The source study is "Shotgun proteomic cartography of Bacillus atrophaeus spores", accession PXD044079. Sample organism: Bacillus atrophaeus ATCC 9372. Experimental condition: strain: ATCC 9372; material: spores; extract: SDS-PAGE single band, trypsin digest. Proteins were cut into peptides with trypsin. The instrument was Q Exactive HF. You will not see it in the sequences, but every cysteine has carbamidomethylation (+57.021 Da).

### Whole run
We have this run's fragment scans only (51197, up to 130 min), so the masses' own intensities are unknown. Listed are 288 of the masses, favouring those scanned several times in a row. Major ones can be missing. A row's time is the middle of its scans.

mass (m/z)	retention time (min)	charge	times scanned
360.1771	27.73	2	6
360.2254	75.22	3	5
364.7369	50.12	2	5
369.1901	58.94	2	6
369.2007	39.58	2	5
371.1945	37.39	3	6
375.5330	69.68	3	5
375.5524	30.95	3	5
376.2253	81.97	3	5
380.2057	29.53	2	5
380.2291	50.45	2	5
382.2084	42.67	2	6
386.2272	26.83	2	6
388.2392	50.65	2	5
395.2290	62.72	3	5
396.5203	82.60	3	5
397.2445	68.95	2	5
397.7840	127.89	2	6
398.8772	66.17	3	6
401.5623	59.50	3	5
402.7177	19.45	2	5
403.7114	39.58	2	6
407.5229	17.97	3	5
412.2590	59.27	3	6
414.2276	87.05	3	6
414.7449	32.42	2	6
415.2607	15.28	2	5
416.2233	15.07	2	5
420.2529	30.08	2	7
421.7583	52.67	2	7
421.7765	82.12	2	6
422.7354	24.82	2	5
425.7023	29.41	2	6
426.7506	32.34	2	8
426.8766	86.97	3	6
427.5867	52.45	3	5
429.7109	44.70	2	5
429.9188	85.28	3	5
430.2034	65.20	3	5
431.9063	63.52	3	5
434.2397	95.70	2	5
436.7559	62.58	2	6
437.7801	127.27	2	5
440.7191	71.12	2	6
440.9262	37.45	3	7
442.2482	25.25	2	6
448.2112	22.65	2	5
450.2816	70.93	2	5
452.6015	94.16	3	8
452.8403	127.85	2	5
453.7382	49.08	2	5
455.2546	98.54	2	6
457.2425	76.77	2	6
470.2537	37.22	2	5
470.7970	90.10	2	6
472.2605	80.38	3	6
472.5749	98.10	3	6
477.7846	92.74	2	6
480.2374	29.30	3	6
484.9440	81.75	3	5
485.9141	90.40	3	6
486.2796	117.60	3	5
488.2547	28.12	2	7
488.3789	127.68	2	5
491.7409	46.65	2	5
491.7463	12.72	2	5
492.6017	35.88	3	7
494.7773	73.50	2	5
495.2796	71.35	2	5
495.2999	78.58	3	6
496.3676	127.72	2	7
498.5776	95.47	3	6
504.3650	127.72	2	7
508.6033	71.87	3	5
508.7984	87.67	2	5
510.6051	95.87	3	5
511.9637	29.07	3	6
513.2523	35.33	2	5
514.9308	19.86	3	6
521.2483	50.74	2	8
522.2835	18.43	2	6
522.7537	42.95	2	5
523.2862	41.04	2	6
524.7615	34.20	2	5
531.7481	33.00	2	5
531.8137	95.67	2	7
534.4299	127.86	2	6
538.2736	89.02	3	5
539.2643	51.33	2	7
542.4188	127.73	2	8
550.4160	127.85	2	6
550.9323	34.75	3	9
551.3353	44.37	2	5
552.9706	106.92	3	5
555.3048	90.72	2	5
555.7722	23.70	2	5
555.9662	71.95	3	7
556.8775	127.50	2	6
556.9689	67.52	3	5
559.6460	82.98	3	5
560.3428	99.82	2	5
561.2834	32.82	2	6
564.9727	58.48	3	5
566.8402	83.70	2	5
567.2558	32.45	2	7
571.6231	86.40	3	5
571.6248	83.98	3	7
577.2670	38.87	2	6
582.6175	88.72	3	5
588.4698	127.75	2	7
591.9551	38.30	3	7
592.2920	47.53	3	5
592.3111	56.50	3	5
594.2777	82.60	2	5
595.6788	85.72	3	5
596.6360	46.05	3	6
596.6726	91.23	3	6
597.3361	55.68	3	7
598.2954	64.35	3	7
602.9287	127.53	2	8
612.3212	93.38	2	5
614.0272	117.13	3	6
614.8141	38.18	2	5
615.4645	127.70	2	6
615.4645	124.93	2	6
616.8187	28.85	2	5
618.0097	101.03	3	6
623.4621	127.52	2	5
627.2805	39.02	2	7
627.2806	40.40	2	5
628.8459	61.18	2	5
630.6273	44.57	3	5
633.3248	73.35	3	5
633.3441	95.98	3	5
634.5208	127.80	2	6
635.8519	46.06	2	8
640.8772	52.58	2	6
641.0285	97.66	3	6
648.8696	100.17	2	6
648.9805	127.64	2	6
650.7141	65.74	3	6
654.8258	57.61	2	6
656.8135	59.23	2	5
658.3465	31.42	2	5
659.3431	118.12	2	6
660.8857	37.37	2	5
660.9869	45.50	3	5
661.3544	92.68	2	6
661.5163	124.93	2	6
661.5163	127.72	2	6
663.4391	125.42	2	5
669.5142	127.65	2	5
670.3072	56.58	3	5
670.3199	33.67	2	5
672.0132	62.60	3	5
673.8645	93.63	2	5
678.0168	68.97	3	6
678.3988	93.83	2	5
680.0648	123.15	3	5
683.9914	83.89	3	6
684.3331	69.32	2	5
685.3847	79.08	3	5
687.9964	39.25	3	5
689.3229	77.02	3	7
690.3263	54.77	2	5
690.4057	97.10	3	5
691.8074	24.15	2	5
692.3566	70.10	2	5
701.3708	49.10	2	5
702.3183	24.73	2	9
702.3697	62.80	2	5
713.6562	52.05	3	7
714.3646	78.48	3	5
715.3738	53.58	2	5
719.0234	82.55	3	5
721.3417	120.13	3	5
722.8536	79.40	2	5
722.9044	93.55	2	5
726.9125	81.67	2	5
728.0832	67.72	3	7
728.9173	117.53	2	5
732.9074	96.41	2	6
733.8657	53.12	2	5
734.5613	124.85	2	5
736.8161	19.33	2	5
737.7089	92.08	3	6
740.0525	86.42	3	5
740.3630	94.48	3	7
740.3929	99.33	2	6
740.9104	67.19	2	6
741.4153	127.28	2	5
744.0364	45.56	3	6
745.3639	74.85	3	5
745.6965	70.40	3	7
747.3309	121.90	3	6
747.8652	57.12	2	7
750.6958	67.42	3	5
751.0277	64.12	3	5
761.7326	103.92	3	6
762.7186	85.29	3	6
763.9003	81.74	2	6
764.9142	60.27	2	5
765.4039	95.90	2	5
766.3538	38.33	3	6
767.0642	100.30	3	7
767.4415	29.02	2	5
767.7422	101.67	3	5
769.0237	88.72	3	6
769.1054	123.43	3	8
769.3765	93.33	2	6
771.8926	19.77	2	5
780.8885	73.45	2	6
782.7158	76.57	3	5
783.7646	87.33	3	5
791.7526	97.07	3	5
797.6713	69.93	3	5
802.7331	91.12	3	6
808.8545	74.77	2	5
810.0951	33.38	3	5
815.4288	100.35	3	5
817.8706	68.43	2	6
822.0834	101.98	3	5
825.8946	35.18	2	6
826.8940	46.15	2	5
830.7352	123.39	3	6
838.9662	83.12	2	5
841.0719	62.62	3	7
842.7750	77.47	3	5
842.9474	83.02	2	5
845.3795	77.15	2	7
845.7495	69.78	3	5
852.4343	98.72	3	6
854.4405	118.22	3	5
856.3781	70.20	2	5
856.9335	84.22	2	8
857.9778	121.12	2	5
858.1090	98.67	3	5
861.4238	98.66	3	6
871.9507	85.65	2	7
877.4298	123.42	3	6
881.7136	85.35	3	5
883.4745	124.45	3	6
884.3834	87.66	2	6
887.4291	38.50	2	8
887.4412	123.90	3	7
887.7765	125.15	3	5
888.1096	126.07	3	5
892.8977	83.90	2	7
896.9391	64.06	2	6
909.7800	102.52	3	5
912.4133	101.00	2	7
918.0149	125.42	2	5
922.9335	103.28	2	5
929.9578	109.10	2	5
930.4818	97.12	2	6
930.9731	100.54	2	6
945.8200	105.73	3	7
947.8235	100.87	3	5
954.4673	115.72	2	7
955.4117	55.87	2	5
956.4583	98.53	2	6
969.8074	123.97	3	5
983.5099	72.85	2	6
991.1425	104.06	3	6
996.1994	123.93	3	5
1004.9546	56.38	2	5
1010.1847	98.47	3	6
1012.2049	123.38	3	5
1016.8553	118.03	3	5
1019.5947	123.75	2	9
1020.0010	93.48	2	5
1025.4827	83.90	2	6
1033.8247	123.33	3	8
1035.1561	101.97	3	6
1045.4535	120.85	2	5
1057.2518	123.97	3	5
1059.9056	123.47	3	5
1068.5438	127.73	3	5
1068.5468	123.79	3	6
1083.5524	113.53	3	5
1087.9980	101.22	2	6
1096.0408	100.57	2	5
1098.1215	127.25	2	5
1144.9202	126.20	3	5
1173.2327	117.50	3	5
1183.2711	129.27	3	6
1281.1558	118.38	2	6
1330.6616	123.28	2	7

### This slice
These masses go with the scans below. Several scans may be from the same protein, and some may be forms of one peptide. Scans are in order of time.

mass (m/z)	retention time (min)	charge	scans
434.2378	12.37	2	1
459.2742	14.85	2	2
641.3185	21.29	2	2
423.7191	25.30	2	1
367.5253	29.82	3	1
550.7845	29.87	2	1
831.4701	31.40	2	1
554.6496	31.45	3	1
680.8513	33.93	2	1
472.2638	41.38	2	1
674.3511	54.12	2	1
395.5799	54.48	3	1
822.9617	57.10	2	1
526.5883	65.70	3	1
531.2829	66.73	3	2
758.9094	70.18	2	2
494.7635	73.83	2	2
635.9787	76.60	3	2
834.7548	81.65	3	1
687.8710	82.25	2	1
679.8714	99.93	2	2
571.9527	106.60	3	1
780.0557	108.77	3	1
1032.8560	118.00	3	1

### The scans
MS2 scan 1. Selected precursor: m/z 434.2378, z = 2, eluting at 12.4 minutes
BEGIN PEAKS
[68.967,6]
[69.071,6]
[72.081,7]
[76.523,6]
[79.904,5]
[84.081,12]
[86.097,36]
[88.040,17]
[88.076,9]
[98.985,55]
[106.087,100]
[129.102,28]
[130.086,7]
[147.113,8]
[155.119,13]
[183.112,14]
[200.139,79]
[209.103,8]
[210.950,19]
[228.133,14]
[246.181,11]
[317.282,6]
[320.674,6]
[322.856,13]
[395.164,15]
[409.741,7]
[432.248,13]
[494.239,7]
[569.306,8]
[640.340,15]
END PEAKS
Labelled peaks: 147.113 y1 +K; 246.181 y2 +V; 432.248 y4 +GE; 569.306 y5 +H; 640.340 y6 +A; 320.674 y6²⁺; 228.133 b2 +NI; 129.102 y1-H2O; 130.086 y1-NH3; 200.139 a2; 395.164 AHGE internal; 72.081 immonium V; 84.081 immonium K-NH3; 86.097 immonium L/I
Interpretation: NIAHGEVK
Chance of being right: 0.99

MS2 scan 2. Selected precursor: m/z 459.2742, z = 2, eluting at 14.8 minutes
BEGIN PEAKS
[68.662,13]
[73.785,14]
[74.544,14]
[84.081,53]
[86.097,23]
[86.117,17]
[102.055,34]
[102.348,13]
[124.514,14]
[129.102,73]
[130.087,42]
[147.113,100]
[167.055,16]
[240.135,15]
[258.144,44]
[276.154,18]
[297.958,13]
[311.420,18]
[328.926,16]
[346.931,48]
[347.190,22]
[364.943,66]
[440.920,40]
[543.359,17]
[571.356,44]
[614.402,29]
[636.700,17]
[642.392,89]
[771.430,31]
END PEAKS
Labelled peaks: 147.113 y1 +K; 276.154 y2 +E; 347.190 y3 +A; 571.356 b5; 642.392 b6 +A; 771.430 b7 +E; 129.102 y1-H2O; 130.087 y1-NH3; 258.144 y2-H2O; 543.359 a5; 84.081 immonium K-NH3; 86.097 immonium L/I; 102.055 immonium E
Interpretation: RVTTIAEK
Chance of being right: 0.90

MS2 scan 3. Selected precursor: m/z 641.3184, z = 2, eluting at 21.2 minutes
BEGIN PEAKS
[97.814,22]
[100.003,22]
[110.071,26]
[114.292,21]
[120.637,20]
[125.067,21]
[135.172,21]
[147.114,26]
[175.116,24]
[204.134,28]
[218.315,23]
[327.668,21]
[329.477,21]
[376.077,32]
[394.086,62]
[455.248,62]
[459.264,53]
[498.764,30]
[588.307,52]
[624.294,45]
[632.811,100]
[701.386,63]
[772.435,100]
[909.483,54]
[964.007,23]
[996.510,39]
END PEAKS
Labelled peaks: 175.116 y1 +R; 459.264 y4 +NVA; 588.307 y5 +E; 701.386 y6 +I; 772.435 y7 +A; 909.483 y8 +H; 455.248 y8²⁺; 996.510 y9 +S; 498.764 y9²⁺; 632.811 precursor-NH3²⁺; 110.071 immonium H
Interpretation: NGNSHAIENVAR
Chance of being right: 0.99

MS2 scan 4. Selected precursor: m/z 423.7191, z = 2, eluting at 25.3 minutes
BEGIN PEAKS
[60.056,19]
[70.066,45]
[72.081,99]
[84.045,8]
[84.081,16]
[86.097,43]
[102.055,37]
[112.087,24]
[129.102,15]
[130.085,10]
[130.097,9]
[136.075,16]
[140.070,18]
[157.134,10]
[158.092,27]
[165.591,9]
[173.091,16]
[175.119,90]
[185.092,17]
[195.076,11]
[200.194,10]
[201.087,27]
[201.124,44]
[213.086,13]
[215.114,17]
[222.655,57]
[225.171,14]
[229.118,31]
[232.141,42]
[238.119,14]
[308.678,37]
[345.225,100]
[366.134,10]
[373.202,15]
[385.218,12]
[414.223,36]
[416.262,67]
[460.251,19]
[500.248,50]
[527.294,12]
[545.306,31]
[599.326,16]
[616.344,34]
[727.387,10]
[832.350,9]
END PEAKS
Labelled peaks: 175.119 y1 +R; 232.141 y2 +G; 345.225 y3 +L; 416.262 y4 +A; 545.306 y5 +E; 616.344 y6 +A; 308.678 y6²⁺; 158.092 y1-NH3; 215.114 y2-NH3; 527.294 y5-H2O; 213.086 b2-H2O; 102.055 a1; 173.091 TA internal; 201.087 AE internal; 84.045 immonium E-H2O; 86.097 immonium L/I; 112.087 immonium R-NH3
Interpretation: ETAEALGR
Chance of being right: 0.99

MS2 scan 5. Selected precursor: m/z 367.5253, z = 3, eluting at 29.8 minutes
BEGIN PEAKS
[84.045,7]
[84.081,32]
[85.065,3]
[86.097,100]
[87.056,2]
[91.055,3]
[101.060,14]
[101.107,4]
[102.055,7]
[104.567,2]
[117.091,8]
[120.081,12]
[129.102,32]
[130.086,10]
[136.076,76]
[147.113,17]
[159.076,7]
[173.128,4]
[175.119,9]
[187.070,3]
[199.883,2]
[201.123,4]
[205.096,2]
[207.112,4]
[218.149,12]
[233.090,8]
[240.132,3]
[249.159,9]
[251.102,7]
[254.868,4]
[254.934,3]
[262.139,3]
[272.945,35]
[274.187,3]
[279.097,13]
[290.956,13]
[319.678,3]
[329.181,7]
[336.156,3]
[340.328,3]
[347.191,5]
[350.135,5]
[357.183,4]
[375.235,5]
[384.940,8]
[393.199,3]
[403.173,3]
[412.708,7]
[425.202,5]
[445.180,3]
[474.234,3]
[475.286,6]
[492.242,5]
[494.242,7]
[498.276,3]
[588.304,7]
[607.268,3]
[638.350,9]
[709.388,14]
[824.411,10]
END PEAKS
Labelled peaks: 147.113 y1 +K; 218.149 y2 +A; 347.191 y3 +E; 475.286 y4 +K; 638.350 y5 +Y; 319.678 y5²⁺; 709.388 y6 +A; 824.411 y7 +D; 412.708 y7²⁺; 494.242 y8²⁺ +Y; 129.102 y1-H2O; 130.086 y1-NH3; 201.123 y2-NH3; 329.181 y3-H2O; 249.159 a2; 159.076 DA-CO internal; 187.070 DA internal; 251.102 YD-CO internal; 279.097 YD internal; 350.135 YDA internal; 492.242 AYKE internal; 84.045 immonium E-H2O; 84.081 immonium K-NH3; 86.097 immonium L/I; 101.107 immonium K; 102.055 immonium E; 136.076 immonium Y
Interpretation: LYDAYKEAK
Chance of being right: 0.99

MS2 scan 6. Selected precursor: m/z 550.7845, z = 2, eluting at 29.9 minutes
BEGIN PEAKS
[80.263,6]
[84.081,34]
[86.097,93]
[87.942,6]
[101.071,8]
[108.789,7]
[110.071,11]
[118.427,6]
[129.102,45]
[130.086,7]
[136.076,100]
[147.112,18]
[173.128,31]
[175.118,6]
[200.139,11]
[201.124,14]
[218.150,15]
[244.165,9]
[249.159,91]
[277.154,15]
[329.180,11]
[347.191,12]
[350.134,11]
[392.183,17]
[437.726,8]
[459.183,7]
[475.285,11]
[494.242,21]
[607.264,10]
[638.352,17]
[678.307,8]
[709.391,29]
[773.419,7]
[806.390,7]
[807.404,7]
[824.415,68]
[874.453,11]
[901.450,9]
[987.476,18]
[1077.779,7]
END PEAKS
The same neutral mass as scan 5, at another charge and at about the same time. Recurring here: scan 5's y1, y2, y3, y4, y5, y6, y7 and y8²⁺.
Labelled peaks: 147.112 y1 +K; 218.150 y2 +A; 347.191 y3 +E; 475.285 y4 +K; 638.352 y5 +Y; 709.391 y6 +A; 824.415 y7 +D; 987.476 y8 +Y; 494.242 y8²⁺; 277.154 b2 +LY; 392.183 b3 +D; 129.102 y1-H2O; 130.086 y1-NH3; 200.139 y2-H2O; 201.124 y2-NH3; 329.180 y3-H2O; 806.390 y7-H2O; 249.159 a2; 350.134 YDA internal; 84.081 immonium K-NH3; 86.097 immonium L/I; 136.076 immonium Y
Interpretation: LYDAYKEAK
Chance of being right: 0.99

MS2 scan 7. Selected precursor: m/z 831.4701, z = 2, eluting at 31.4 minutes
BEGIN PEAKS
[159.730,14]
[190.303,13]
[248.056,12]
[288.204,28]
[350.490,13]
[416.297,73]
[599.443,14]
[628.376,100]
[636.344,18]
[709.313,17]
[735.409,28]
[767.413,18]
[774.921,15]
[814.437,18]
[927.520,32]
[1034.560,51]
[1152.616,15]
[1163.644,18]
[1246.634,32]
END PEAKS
Labelled peaks: 416.297 y3 +IRK; 628.376 y5 +PD; 814.437 y7 +AD; 927.520 y8 +I; 1163.644 y10 +HV; 774.921 y13²⁺ +KEQ; 636.344 b5; 735.409 b6 +V; 1034.560 b9 +IAD; 1246.634 b11 +PD
Interpretation: LKEQHVIADPDIRK
Chance of being right: 0.99

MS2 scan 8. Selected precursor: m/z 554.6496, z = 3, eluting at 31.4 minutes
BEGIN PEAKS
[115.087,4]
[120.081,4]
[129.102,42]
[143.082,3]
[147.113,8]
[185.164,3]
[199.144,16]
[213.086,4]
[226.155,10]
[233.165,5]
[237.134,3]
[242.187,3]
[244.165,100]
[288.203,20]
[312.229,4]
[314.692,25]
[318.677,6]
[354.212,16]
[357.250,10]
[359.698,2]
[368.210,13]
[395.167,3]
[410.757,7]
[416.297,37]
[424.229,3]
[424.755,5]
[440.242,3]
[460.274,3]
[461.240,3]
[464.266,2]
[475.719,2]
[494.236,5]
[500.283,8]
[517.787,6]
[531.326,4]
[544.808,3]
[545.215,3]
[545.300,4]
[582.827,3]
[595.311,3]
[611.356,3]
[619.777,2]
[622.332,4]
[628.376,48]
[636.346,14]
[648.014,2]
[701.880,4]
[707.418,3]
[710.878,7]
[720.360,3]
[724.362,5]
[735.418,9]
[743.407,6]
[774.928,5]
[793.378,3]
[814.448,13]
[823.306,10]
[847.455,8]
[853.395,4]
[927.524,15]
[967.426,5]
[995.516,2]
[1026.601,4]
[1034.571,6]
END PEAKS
Same neutral mass as scan 7, at another charge and at about the same time. Shared peaks include scan 7's b5, b6, b9, y3, y5, y7, y8 and y13²⁺.
Labelled peaks: 147.113 y1 +K; 416.297 y3 +IR; 531.326 y4 +D; 628.376 y5 +P; 314.692 y5²⁺; 743.407 y6 +D; 814.448 y7 +A; 927.524 y8 +I; 464.266 y8²⁺; 1026.601 y9 +V; 710.878 y12²⁺ +EQH; 774.928 y13²⁺ +K; 242.187 b2 +LK; 636.346 b5 +EQH; 318.677 b5²⁺; 735.418 b6 +V; 368.210 b6²⁺; 424.755 b7²⁺ +I; 460.274 b8²⁺ +A; 1034.571 b9 +D; 517.787 b9²⁺; 129.102 y1-H2O; 611.356 y5-NH3; 701.880 y12-H2O²⁺; 359.698 b6-NH3²⁺; 707.418 a6; 213.086 DP internal; 237.134 HV internal; 395.167 EQH internal; 494.236 EQHV internal
Interpretation: LKEQHVIADPDIRK
Chance of being right: 0.99

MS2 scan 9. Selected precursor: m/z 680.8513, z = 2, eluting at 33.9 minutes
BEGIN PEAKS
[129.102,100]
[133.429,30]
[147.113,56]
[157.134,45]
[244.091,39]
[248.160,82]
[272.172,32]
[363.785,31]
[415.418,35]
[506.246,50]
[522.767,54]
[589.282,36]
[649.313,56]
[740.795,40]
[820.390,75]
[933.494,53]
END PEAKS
Labelled peaks: 147.113 y1 +K; 248.160 y2 +T; 506.246 y4 +EE; 820.390 y7 +KAD; 933.494 y8 +L; 129.102 y1-H2O; 522.767 y9-NH3²⁺; 157.134 a2; 244.091 DQ internal
Interpretation: LADQLKADEETK
Chance of being right: 0.90

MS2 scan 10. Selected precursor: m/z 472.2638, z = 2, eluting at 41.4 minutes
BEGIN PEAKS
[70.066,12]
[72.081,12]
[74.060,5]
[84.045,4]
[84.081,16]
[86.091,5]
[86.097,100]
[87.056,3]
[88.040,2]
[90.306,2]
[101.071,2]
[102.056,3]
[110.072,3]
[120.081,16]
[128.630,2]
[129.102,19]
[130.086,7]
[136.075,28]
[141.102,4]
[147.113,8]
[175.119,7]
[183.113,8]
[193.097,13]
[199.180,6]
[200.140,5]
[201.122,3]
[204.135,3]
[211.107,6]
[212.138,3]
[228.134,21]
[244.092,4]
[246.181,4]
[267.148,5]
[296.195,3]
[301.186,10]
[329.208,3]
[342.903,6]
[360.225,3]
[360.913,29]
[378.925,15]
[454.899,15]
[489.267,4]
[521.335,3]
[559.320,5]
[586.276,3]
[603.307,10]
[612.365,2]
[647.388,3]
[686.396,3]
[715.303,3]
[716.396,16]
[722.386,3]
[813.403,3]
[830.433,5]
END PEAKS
Labelled peaks: 147.113 y1 +K; 246.181 y2 +V; 360.225 y3 +N; 489.267 y4 +E; 603.307 y5 +N; 716.396 y6 +I; 830.433 y7 +N; 228.134 b2 +LN; 129.102 y1-H2O; 130.086 y1-NH3; 586.276 y5-NH3; 813.403 y7-NH3; 211.107 b2-NH3; 200.140 a2; 244.092 NE internal; 72.081 immonium V; 84.045 immonium E-H2O; 84.081 immonium K-NH3; 86.097 immonium L/I; 87.056 immonium N; 102.056 immonium E
Interpretation: LNINENVK
Chance of being right: 0.99

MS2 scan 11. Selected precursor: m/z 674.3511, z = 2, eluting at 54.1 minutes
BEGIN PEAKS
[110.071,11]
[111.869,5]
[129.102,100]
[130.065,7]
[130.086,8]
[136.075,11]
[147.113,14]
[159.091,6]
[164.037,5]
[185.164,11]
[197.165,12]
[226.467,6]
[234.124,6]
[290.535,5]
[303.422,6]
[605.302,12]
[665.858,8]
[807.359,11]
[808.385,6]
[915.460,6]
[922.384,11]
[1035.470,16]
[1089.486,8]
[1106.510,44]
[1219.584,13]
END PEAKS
Labelled peaks: 147.113 y1 +K; 605.302 y5; 807.359 y7 +SD; 922.384 y8 +D; 1035.470 y9 +L; 1106.510 y10 +A; 1219.584 y11 +I; 129.102 y1-H2O; 130.086 y1-NH3; 1089.486 y10-NH3; 159.091 immonium W
Interpretation: KIALDSDGNWTK
Chance of being right: 0.99

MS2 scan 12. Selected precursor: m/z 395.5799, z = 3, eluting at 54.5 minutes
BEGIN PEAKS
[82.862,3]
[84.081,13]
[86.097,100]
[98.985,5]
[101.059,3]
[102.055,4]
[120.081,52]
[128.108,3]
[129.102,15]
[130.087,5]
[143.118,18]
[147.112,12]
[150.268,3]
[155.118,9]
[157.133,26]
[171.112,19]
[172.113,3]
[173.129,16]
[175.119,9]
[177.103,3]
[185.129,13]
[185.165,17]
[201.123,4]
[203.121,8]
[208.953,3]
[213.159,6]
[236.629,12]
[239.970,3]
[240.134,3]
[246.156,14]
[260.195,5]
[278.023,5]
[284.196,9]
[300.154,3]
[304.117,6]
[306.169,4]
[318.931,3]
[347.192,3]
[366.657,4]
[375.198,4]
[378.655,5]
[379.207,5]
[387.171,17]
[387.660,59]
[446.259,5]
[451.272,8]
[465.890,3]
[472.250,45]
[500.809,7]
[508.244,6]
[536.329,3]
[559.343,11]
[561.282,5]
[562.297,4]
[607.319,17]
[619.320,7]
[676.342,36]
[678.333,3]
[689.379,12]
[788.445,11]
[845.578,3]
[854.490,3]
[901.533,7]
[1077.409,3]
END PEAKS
Labelled peaks: 147.112 y1 +K; 347.192 y3 +AE; 446.259 y4 +V; 561.282 y5 +D; 689.379 y6 +K; 788.445 y7 +V; 901.533 y8 +L; 451.272 y8²⁺; 500.809 y9²⁺ +V; 536.329 y10²⁺ +A; 185.129 b2 +LA; 284.196 b3 +V; 129.102 y1-H2O; 130.087 y1-NH3; 157.133 a2; 300.154 VAE internal; 84.081 immonium K-NH3; 86.097 immonium L/I; 102.055 immonium E
Interpretation: LAVLVKDVAEK
Chance of being right: 0.99

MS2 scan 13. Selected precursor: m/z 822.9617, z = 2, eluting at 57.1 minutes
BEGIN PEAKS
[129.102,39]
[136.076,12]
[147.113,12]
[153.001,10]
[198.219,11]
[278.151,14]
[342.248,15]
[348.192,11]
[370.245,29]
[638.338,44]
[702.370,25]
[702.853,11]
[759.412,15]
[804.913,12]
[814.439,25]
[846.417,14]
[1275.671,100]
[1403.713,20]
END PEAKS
Labelled peaks: 846.417 y8; 1275.671 y12; 638.338 y12²⁺; 1403.713 y14 +GA; 702.370 y14²⁺; 370.245 b4; 342.248 a4; 814.439 precursor-NH3²⁺
Interpretation: KLGAPGFKETAEALGR
Chance of being right: 0.60

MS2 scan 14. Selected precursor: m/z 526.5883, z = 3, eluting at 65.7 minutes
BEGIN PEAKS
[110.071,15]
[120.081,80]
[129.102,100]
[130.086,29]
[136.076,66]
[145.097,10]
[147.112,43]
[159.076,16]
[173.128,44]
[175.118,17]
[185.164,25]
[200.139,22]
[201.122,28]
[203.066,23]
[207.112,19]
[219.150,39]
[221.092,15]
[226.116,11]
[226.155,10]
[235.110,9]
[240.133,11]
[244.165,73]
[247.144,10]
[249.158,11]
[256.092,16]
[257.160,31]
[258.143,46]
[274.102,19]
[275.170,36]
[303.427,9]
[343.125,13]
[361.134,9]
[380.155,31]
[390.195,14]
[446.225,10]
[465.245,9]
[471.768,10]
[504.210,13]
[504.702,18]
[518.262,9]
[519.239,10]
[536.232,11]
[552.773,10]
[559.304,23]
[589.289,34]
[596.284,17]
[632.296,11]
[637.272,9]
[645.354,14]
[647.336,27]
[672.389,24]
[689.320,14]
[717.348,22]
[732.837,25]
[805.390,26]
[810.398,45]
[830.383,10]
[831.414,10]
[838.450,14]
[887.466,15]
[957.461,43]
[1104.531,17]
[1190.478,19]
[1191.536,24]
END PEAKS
Labelled peaks: 147.112 y1 +K; 275.170 y2 +Q; 390.195 y3 +D; 519.239 y4 +E; 647.336 y5 +K; 810.398 y6 +Y; 957.461 y7 +F; 1104.531 y8 +F; 552.773 y8²⁺; 596.284 y9²⁺ +S; 689.320 y11²⁺ +DA; 732.837 y12²⁺ +S; 201.122 b2 +LS; 129.102 y1-H2O; 130.086 y1-NH3; 257.160 y2-H2O; 258.143 y2-NH3; 173.128 a2; 256.092 SDA-H2O internal; 274.102 SDA internal; 361.134 SDAS internal; 536.232 YKED internal; 120.081 immonium F; 136.076 immonium Y
Interpretation: LSDASFFYKEDQK
Chance of being right: 0.99

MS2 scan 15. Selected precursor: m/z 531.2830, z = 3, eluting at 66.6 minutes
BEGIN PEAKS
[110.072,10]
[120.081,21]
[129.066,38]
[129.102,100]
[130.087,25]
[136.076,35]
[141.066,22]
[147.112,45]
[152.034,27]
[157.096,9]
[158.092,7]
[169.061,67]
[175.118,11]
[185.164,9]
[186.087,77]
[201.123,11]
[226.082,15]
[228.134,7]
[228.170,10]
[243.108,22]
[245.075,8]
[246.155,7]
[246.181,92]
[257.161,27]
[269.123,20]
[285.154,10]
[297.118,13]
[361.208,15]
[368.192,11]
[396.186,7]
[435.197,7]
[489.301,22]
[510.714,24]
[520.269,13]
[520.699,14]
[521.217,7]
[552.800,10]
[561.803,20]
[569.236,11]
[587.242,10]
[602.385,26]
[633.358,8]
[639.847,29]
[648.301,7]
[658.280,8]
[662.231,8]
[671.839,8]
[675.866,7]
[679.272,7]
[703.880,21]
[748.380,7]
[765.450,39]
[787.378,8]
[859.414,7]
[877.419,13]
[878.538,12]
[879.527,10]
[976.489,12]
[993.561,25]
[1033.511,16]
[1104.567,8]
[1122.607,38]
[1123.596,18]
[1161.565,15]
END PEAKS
Labelled peaks: 147.112 y1 +K; 246.181 y2 +V; 361.208 y3 +D; 489.301 y4 +K; 602.385 y5 +I; 765.450 y6 +Y; 878.538 y7 +L; 993.561 y8 +D; 1122.607 y9 +E; 561.803 y9²⁺; 639.847 y11²⁺ +GV; 703.880 y13²⁺ +GA; 186.087 b2 +GQ; 243.108 b3 +G; 129.102 y1-H2O; 130.087 y1-NH3; 228.170 y2-H2O; 552.800 y9-H2O²⁺; 169.061 b2-NH3; 226.082 b3-NH3; 297.118 b4-NH3; 158.092 a2; 129.066 GA internal; 157.096 GV internal; 228.134 AGV internal; 245.075 ED internal; 285.154 GAGV internal; 136.076 immonium Y
Interpretation: GQGAGVEDLYIKDVK
Chance of being right: 0.99

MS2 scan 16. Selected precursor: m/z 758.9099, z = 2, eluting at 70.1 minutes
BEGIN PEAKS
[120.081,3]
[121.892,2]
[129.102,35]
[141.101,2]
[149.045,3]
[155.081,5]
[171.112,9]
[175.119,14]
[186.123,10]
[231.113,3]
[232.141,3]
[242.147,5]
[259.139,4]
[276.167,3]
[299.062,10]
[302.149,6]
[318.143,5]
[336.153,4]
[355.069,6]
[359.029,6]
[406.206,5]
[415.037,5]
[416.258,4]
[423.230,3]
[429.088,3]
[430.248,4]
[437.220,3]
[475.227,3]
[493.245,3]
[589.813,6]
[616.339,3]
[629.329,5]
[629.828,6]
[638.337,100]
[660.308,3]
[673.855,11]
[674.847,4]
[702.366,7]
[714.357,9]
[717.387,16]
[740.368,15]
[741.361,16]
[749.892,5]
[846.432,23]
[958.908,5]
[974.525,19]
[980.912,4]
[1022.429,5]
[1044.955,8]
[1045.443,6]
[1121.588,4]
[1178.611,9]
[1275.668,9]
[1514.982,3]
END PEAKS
Relative to scan 4, this peptide measures about 670.38 Da heavier. The peaks in common include that scan's y1, y2, y4 and y6.
Labelled peaks: 175.119 y1 +R; 232.141 y2 +G; 416.258 y4 +AL; 616.339 y6 +AE; 717.387 y7 +T; 846.432 y8 +E; 974.525 y9 +K; 1121.588 y10 +F; 1178.611 y11 +G; 589.813 y11²⁺; 1275.668 y12 +P; 638.337 y12²⁺; 673.855 y13²⁺ +A; 702.366 y14²⁺ +G; 171.112 b2 +LG; 242.147 b3 +A; 629.329 y12-H2O²⁺; 629.828 y12-NH3²⁺; 155.081 PG internal; 302.149 PGF internal; 120.081 immonium F
Interpretation: LGAPGFKETAEALGR
Chance of being right: 0.99

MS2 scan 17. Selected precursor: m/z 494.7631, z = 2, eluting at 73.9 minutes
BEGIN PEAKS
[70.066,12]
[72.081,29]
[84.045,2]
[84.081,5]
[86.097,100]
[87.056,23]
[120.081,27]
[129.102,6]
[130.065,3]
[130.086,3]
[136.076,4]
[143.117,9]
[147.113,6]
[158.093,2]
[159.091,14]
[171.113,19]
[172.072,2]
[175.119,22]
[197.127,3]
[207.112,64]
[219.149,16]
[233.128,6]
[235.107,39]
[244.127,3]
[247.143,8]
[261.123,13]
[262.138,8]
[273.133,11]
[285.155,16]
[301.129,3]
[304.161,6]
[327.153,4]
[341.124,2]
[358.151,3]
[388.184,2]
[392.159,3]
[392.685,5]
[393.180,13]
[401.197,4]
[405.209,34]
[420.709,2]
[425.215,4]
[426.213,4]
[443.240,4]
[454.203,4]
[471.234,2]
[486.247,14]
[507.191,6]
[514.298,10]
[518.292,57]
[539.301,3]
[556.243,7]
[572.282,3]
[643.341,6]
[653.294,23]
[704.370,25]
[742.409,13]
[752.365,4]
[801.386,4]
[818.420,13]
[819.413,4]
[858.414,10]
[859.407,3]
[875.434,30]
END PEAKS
Labelled peaks: 175.119 y1 +R; 304.161 y2 +E; 405.209 y3 +T; 518.292 y4 +L; 704.370 y5 +W; 818.420 y6 +N; 875.434 y7 +G; 171.113 b2 +LG; 285.155 b3 +N; 471.234 b4 +W; 158.093 y1-NH3; 388.184 y3-NH3; 801.386 y6-NH3; 401.197 y6-NH3²⁺; 858.414 y7-NH3; 454.203 b4-NH3; 143.117 a2; 443.240 a4; 486.247 precursor-NH3²⁺; 172.072 GN internal; 273.133 NW-CO internal; 301.129 NW internal; 358.151 GNW internal; 84.045 immonium E-H2O; 86.097 immonium L/I; 87.056 immonium N; 159.091 immonium W
Interpretation: LGNWLTER
Chance of being right: 0.99
Probably mixed in: SFVPYMDK (2+), giving 147.113 y1; 235.107 b2; 262.138 y2; 393.180 y3; 556.243 y4; 653.294 y5; 752.365 y6

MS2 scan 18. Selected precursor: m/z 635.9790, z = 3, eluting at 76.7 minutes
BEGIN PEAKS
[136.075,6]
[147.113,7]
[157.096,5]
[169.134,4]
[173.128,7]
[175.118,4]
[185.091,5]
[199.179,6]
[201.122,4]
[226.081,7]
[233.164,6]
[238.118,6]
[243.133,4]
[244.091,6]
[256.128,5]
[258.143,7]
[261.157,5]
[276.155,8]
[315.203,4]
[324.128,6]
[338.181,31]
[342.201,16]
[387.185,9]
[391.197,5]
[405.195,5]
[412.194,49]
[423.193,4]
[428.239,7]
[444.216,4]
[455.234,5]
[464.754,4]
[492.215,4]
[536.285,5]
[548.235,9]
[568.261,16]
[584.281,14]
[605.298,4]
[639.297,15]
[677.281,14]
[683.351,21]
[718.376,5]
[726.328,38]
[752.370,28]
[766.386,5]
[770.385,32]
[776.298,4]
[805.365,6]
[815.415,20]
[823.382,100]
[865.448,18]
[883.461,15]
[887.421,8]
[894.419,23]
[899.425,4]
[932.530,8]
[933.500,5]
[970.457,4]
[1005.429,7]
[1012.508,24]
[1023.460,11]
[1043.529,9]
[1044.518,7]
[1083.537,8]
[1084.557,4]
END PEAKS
Labelled peaks: 147.113 y1 +K; 276.155 y2 +E; 405.195 y3 +E; 568.261 y4 +Y; 639.297 y5 +A; 726.328 y6 +S; 823.382 y7 +P; 412.194 y7²⁺; 894.419 y8 +A; 1023.460 y9 +E; 261.157 b2 +FL; 455.234 b4 +GH; 584.281 b5 +E; 683.351 b6 +V; 770.385 b7 +S; 883.461 b8 +I; 1012.508 b9 +E; 1083.537 b10 +A; 258.143 y2-H2O; 387.185 y3-H2O; 805.365 y7-H2O; 752.370 b7-H2O; 865.448 b8-H2O; 233.164 a2; 157.096 PS-CO internal; 173.128 SI-CO internal; 185.091 PS internal; 201.122 SI internal; 238.118 APS-H2O internal; 243.133 IE internal; 256.128 APS internal; 324.128 GHE internal; 548.235 PSAYE internal; 677.281 PSAYEE internal; 136.075 immonium Y
Interpretation: FLGHEVSIEAPSAYEEK
Chance of being right: 0.99

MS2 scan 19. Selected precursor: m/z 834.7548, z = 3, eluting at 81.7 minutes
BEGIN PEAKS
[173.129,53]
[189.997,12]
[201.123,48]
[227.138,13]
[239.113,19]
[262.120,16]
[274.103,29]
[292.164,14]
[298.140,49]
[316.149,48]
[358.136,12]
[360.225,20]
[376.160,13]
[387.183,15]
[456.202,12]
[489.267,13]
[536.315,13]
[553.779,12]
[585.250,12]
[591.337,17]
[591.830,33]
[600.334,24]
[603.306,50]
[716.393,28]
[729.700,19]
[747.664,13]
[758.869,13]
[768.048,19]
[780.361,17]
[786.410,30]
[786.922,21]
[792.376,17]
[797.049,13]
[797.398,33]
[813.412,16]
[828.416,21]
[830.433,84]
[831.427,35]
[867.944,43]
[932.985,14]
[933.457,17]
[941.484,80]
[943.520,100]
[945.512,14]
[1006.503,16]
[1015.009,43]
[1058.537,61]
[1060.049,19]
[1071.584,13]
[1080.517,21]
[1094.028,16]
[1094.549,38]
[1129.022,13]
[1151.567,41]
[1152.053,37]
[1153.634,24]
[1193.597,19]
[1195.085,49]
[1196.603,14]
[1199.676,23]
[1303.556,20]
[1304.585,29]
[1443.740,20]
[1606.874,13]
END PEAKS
Relative to scan 14, the neutral mass is about 924.50 Da heavier. Recurring here: scan 14's b2. Shifted by that mass, divided by the ion's charge: scan 14's y2 to 1199.676 (y10 here), y4 to 1443.740 (y12 here), y8²⁺ to 1015.009 (y16²⁺ here), y9²⁺ to 1058.537 (y17²⁺ here), y11²⁺ to 1151.567 (y19²⁺ here).
Labelled peaks: 360.225 y3 +NVK; 489.267 y4 +E; 603.306 y5 +N; 716.393 y6 +I; 830.433 y7 +N; 943.520 y8 +L; 536.315 y9²⁺ +K; 1199.676 y10 +Q; 600.334 y10²⁺; 1443.740 y12 +ED; 786.410 y13²⁺ +K; 867.944 y14²⁺ +Y; 941.484 y15²⁺ +F; 1015.009 y16²⁺ +F; 1058.537 y17²⁺ +S; 729.700 y18³⁺ +A; 1151.567 y19²⁺ +D; 768.048 y19³⁺; 1195.085 y20²⁺ +S; 201.123 b2 +LS; 316.149 b3 +D; 387.183 b4 +A; 780.361 b13²⁺; 1129.022 b19²⁺; 813.412 y7-NH3; 591.337 y10-H2O²⁺; 591.830 y10-NH3²⁺; 932.985 y15-NH3²⁺; 1006.503 y16-NH3²⁺; 298.140 b3-H2O; 456.202 b5-H2O; 828.416 b14-NH3²⁺; 173.129 a2; 274.103 SDA internal; 292.164 YK internal; 358.136 NEN internal
Interpretation: LSDASFFYKEDQKLNINENVK
Chance of being right: 0.99

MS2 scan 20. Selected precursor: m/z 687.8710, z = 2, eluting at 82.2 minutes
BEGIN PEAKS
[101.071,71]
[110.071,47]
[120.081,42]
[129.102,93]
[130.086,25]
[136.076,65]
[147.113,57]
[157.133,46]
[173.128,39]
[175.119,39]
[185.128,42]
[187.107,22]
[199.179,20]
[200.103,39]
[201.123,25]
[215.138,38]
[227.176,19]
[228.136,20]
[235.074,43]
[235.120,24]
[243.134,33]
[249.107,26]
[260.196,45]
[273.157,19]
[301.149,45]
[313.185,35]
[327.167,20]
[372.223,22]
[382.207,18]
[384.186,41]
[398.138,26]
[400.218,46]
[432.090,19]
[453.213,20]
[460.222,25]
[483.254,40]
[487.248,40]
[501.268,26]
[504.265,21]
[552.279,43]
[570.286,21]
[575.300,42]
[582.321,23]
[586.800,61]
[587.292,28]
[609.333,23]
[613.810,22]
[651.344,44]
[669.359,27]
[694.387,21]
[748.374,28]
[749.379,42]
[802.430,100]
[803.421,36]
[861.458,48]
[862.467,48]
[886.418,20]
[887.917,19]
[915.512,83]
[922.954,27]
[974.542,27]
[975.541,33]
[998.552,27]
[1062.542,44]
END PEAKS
Labelled peaks: 147.113 y1 +K; 260.196 y2 +I; 504.265 y4 +DE; 575.300 y5 +A; 802.430 y7 +NL; 915.512 y8 +I; 1062.542 y9 +M[Oxidation]; 185.128 b2 +LA; 313.185 b3 +Q; 460.222 b4 +M[Oxidation]; 129.102 y1-H2O; 130.086 y1-NH3; 998.552 y9-CH4SO; 586.800 y10-H2O²⁺; 587.292 y10-NH3²⁺; 157.133 a2; 101.071 immonium Q
Interpretation: LAQM[Oxidation]INLADEIK
Chance of being right: 0.99

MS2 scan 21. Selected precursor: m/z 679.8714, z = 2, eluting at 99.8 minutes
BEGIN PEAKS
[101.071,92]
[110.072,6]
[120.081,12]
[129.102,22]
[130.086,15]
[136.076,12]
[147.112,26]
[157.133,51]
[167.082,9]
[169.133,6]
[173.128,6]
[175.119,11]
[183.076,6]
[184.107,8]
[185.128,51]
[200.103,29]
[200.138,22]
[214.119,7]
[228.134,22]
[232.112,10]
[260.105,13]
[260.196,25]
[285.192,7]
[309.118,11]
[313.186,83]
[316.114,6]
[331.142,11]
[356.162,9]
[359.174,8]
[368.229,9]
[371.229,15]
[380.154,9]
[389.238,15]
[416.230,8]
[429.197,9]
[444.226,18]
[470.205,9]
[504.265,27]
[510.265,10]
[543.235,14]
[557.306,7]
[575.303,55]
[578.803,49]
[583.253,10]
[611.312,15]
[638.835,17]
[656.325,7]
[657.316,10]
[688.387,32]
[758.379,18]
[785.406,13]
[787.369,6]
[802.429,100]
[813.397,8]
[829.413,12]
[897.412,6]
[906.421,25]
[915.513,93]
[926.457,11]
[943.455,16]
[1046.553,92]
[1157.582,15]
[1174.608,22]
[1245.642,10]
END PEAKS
Against scan 20, the neutral mass is about 16.00 Da lighter. The peaks in common include scan 20's b2, b3, y1, y2, y4, y5, y7 and y8. Moved by the same mass: that scan's b4 to 444.226, y9 to 1046.553.
Labelled peaks: 147.112 y1 +K; 260.196 y2 +I; 389.238 y3 +E; 504.265 y4 +D; 575.303 y5 +A; 688.387 y6 +L; 802.429 y7 +N; 915.513 y8 +I; 1046.553 y9 +M; 1174.608 y10 +Q; 1245.642 y11 +A; 185.128 b2 +LA; 313.186 b3 +Q; 444.226 b4 +M; 557.306 b5 +I; 129.102 y1-H2O; 130.086 y1-NH3; 371.229 y3-H2O; 785.406 y7-NH3; 1157.582 y10-NH3; 578.803 y10-H2O²⁺; 157.133 a2; 285.192 a3; 416.230 a4; 200.103 AQ internal; 200.138 IN-CO internal; 228.134 IN internal; 232.112 QM-CO internal; 260.105 QM internal; 316.114 ADE internal; 331.142 AQM internal; 359.174 MIN internal; 429.197 LADE internal; 101.071 immonium Q
Interpretation: LAQMINLADEIK
Chance of being right: 0.99

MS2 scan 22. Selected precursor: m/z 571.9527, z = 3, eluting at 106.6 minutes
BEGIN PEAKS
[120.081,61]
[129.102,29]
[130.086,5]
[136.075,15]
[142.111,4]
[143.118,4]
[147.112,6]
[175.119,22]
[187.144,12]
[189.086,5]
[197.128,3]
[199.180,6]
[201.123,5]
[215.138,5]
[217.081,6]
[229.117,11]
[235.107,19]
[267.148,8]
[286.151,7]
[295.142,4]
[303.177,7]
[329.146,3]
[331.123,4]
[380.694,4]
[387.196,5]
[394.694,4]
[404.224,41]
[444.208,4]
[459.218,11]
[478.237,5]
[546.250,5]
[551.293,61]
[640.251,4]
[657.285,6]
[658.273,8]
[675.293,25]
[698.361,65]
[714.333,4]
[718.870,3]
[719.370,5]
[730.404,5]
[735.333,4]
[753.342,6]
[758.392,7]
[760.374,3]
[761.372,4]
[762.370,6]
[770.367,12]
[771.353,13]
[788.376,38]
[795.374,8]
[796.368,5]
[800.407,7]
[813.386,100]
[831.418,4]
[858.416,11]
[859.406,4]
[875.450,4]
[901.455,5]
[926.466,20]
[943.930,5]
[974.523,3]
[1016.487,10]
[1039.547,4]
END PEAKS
Labelled peaks: 175.119 y1 +R; 303.177 y2 +Q; 404.224 y3 +T; 551.293 y4 +F; 698.361 y5 +F; 813.386 y6 +D; 926.466 y7 +L; 1039.547 y8 +L; 217.081 b2 +TD; 459.218 b4 +KN; 546.250 b5 +S; 675.293 b6 +E; 788.376 b7 +L; 394.694 b7²⁺; 901.455 b8 +L; 1016.487 b9 +D; 770.367 b13²⁺; 286.151 y2-NH3; 387.196 y3-NH3; 267.148 y4-H2O²⁺; 795.374 y6-H2O; 796.368 y6-NH3; 657.285 b6-H2O; 329.146 b6-H2O²⁺; 771.353 b7-NH3; 189.086 a2; 201.123 LD-CO internal; 229.117 LD internal; 295.142 FF internal; 331.123 NSE internal; 444.208 NSEL internal; 120.081 immonium F
Interpretation: TDKNSELLDFFTQR
Chance of being right: 0.99

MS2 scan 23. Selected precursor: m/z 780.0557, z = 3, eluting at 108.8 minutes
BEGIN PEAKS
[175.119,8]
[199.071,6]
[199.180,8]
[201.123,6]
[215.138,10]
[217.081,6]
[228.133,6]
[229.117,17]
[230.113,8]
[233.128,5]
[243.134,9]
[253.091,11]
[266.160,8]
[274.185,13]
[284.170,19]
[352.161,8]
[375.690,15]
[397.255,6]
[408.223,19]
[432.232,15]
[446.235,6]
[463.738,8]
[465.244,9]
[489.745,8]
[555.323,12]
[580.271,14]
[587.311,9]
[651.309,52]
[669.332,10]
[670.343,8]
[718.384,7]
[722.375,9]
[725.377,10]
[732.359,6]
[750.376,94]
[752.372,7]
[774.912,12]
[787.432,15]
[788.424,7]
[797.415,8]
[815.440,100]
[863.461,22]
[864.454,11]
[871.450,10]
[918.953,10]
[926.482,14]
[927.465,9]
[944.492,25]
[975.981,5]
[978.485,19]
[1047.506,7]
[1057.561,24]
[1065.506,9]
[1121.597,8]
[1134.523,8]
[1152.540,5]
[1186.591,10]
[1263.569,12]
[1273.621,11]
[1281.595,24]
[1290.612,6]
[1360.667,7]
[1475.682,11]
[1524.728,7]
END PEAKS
Labelled peaks: 284.170 y2 +HK; 397.255 y3 +L; 555.323 y5 +SA; 718.384 y6 +Y; 815.440 y7 +P; 408.223 y7²⁺; 944.492 y8 +E; 1057.561 y9 +L; 1186.591 y10 +E; 1273.621 y11 +S; 1360.667 y12 +S; 1475.682 y13 +D; 253.091 b2 +HD; 352.161 b3 +V; 465.244 b4 +I; 233.128 b4²⁺; 580.271 b5 +D; 651.309 b6 +A; 750.376 b7 +V; 375.690 b7²⁺; 863.461 b8 +L; 432.232 b8²⁺; 978.485 b9 +D; 489.745 b9²⁺; 1065.506 b10 +S; 1152.540 b11 +S; 1281.595 b12 +E; 266.160 y2-H2O; 926.482 y8-H2O; 927.465 y8-NH3; 463.738 y8-H2O²⁺; 732.359 b7-H2O; 1047.506 b10-H2O; 1134.523 b11-H2O; 1263.569 b12-H2O; 199.071 SE-H2O internal; 201.123 ID-CO internal; 215.138 EL-CO internal; 217.081 SE internal; 229.117 ID internal; 243.134 EL internal; 669.332 PYSALH internal
Interpretation: HDVIDAVLDSSELEPYSALHK
Chance of being right: 0.99

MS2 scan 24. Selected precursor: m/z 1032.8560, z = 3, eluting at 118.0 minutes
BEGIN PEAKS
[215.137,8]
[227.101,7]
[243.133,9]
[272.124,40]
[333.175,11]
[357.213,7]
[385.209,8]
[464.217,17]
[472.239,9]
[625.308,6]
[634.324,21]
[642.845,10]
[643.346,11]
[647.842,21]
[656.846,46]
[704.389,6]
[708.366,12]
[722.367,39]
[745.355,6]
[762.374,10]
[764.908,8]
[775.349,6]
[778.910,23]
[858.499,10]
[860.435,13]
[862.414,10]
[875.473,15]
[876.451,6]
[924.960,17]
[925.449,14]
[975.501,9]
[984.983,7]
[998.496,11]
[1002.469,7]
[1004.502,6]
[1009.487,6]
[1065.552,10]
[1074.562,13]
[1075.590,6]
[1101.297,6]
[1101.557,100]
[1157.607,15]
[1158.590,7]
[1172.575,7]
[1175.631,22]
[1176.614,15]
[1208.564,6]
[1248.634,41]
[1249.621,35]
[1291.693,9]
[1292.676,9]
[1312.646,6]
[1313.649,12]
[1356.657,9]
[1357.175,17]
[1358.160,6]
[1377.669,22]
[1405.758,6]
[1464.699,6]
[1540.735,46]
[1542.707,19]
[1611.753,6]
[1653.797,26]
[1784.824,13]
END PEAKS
Labelled peaks: 333.175 y3 +GEK; 464.217 y4 +M; 634.324 y6 +GI; 762.374 y7 +Q; 875.473 y8 +L; 1004.502 y9 +E; 1101.557 y10 +P; 1248.634 y11 +F; 1377.669 y12 +E; 1540.735 y13 +Y; 1653.797 y14 +I; 1784.824 y15 +M; 1356.657 y23²⁺; 272.124 b3 +AAE; 385.209 b4 +I; 472.239 b5 +S; 862.414 b8 +KFD; 975.501 b9 +L; 1074.562 b10 +V; 1175.631 b11 +T; 656.846 b12²⁺ +H; 722.367 b13²⁺ +M; 778.910 b14²⁺ +I; 860.435 b15²⁺ +Y; 924.960 b16²⁺ +E; 998.496 b17²⁺ +F; 745.355 y7-NH3; 1157.607 b11-H2O; 1158.590 b11-NH3; 647.842 b12-H2O²⁺; 357.213 a4; 215.137 EI-CO internal; 227.101 PE internal; 243.133 EI internal
Interpretation: AAEISKFDLVTHMIYEFPELQGIMGEK
Chance of being right: 0.99

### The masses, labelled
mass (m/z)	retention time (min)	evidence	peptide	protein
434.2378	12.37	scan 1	NIAHGEVK	glyS
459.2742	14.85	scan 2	RVTTIAEK	glyS
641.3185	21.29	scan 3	NGNSHAIENVAR	glyS
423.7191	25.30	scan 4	ETAEALGR	glyS
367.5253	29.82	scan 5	LYDAYKEAK	glyS
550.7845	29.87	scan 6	LYDAYKEAK	glyS
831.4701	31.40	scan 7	LKEQHVIADPDIRK	glyS
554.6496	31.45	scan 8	LKEQHVIADPDIRK	glyS
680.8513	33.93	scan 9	LADQLKADEETK	glyS
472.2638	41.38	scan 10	LNINENVK	glyS
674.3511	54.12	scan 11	KIALDSDGNWTK	glyS
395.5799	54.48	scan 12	LAVLVKDVAEK	glyS
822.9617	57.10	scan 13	KLGAPGFKETAEALGR (uncertain)	glyS, if the peptide is right
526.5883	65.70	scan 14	LSDASFFYKEDQK	glyS
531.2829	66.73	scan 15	GQGAGVEDLYIKDVK	glyS
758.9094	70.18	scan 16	LGAPGFKETAEALGR	glyS
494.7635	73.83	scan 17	LGNWLTER	glyS
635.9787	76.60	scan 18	FLGHEVSIEAPSAYEEK	glyS
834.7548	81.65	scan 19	LSDASFFYKEDQKLNINENVK	glyS
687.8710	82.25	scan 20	LAQM[Oxidation]INLADEIK	glyS
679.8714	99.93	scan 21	LAQMINLADEIK	glyS
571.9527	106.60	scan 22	TDKNSELLDFFTQR	glyS
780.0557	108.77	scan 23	HDVIDAVLDSSELEPYSALHK	glyS
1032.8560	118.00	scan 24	AAEISKFDLVTHMIYEFPELQGIMGEK	glyS

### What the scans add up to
- Scans 1, 2, 3, 4, 5, 6, 7, 8, 9, 10, 11, 12, 14, 15, 16, 17, 18, 19, 20, 21, 22, 23 and 24: 20 peptides of Glycine--tRNA ligase beta subunit (glyS, A0ABM5LYU8). These scans cover residues 31-46, 54-64, 78-89, 97-111, 190-220, 303-314, 324-344, 364-383, 389-415, 509-522, 534-554, 562-576, 602-610 and 657-668 of its 679 residues. Scan 13 may belong here too.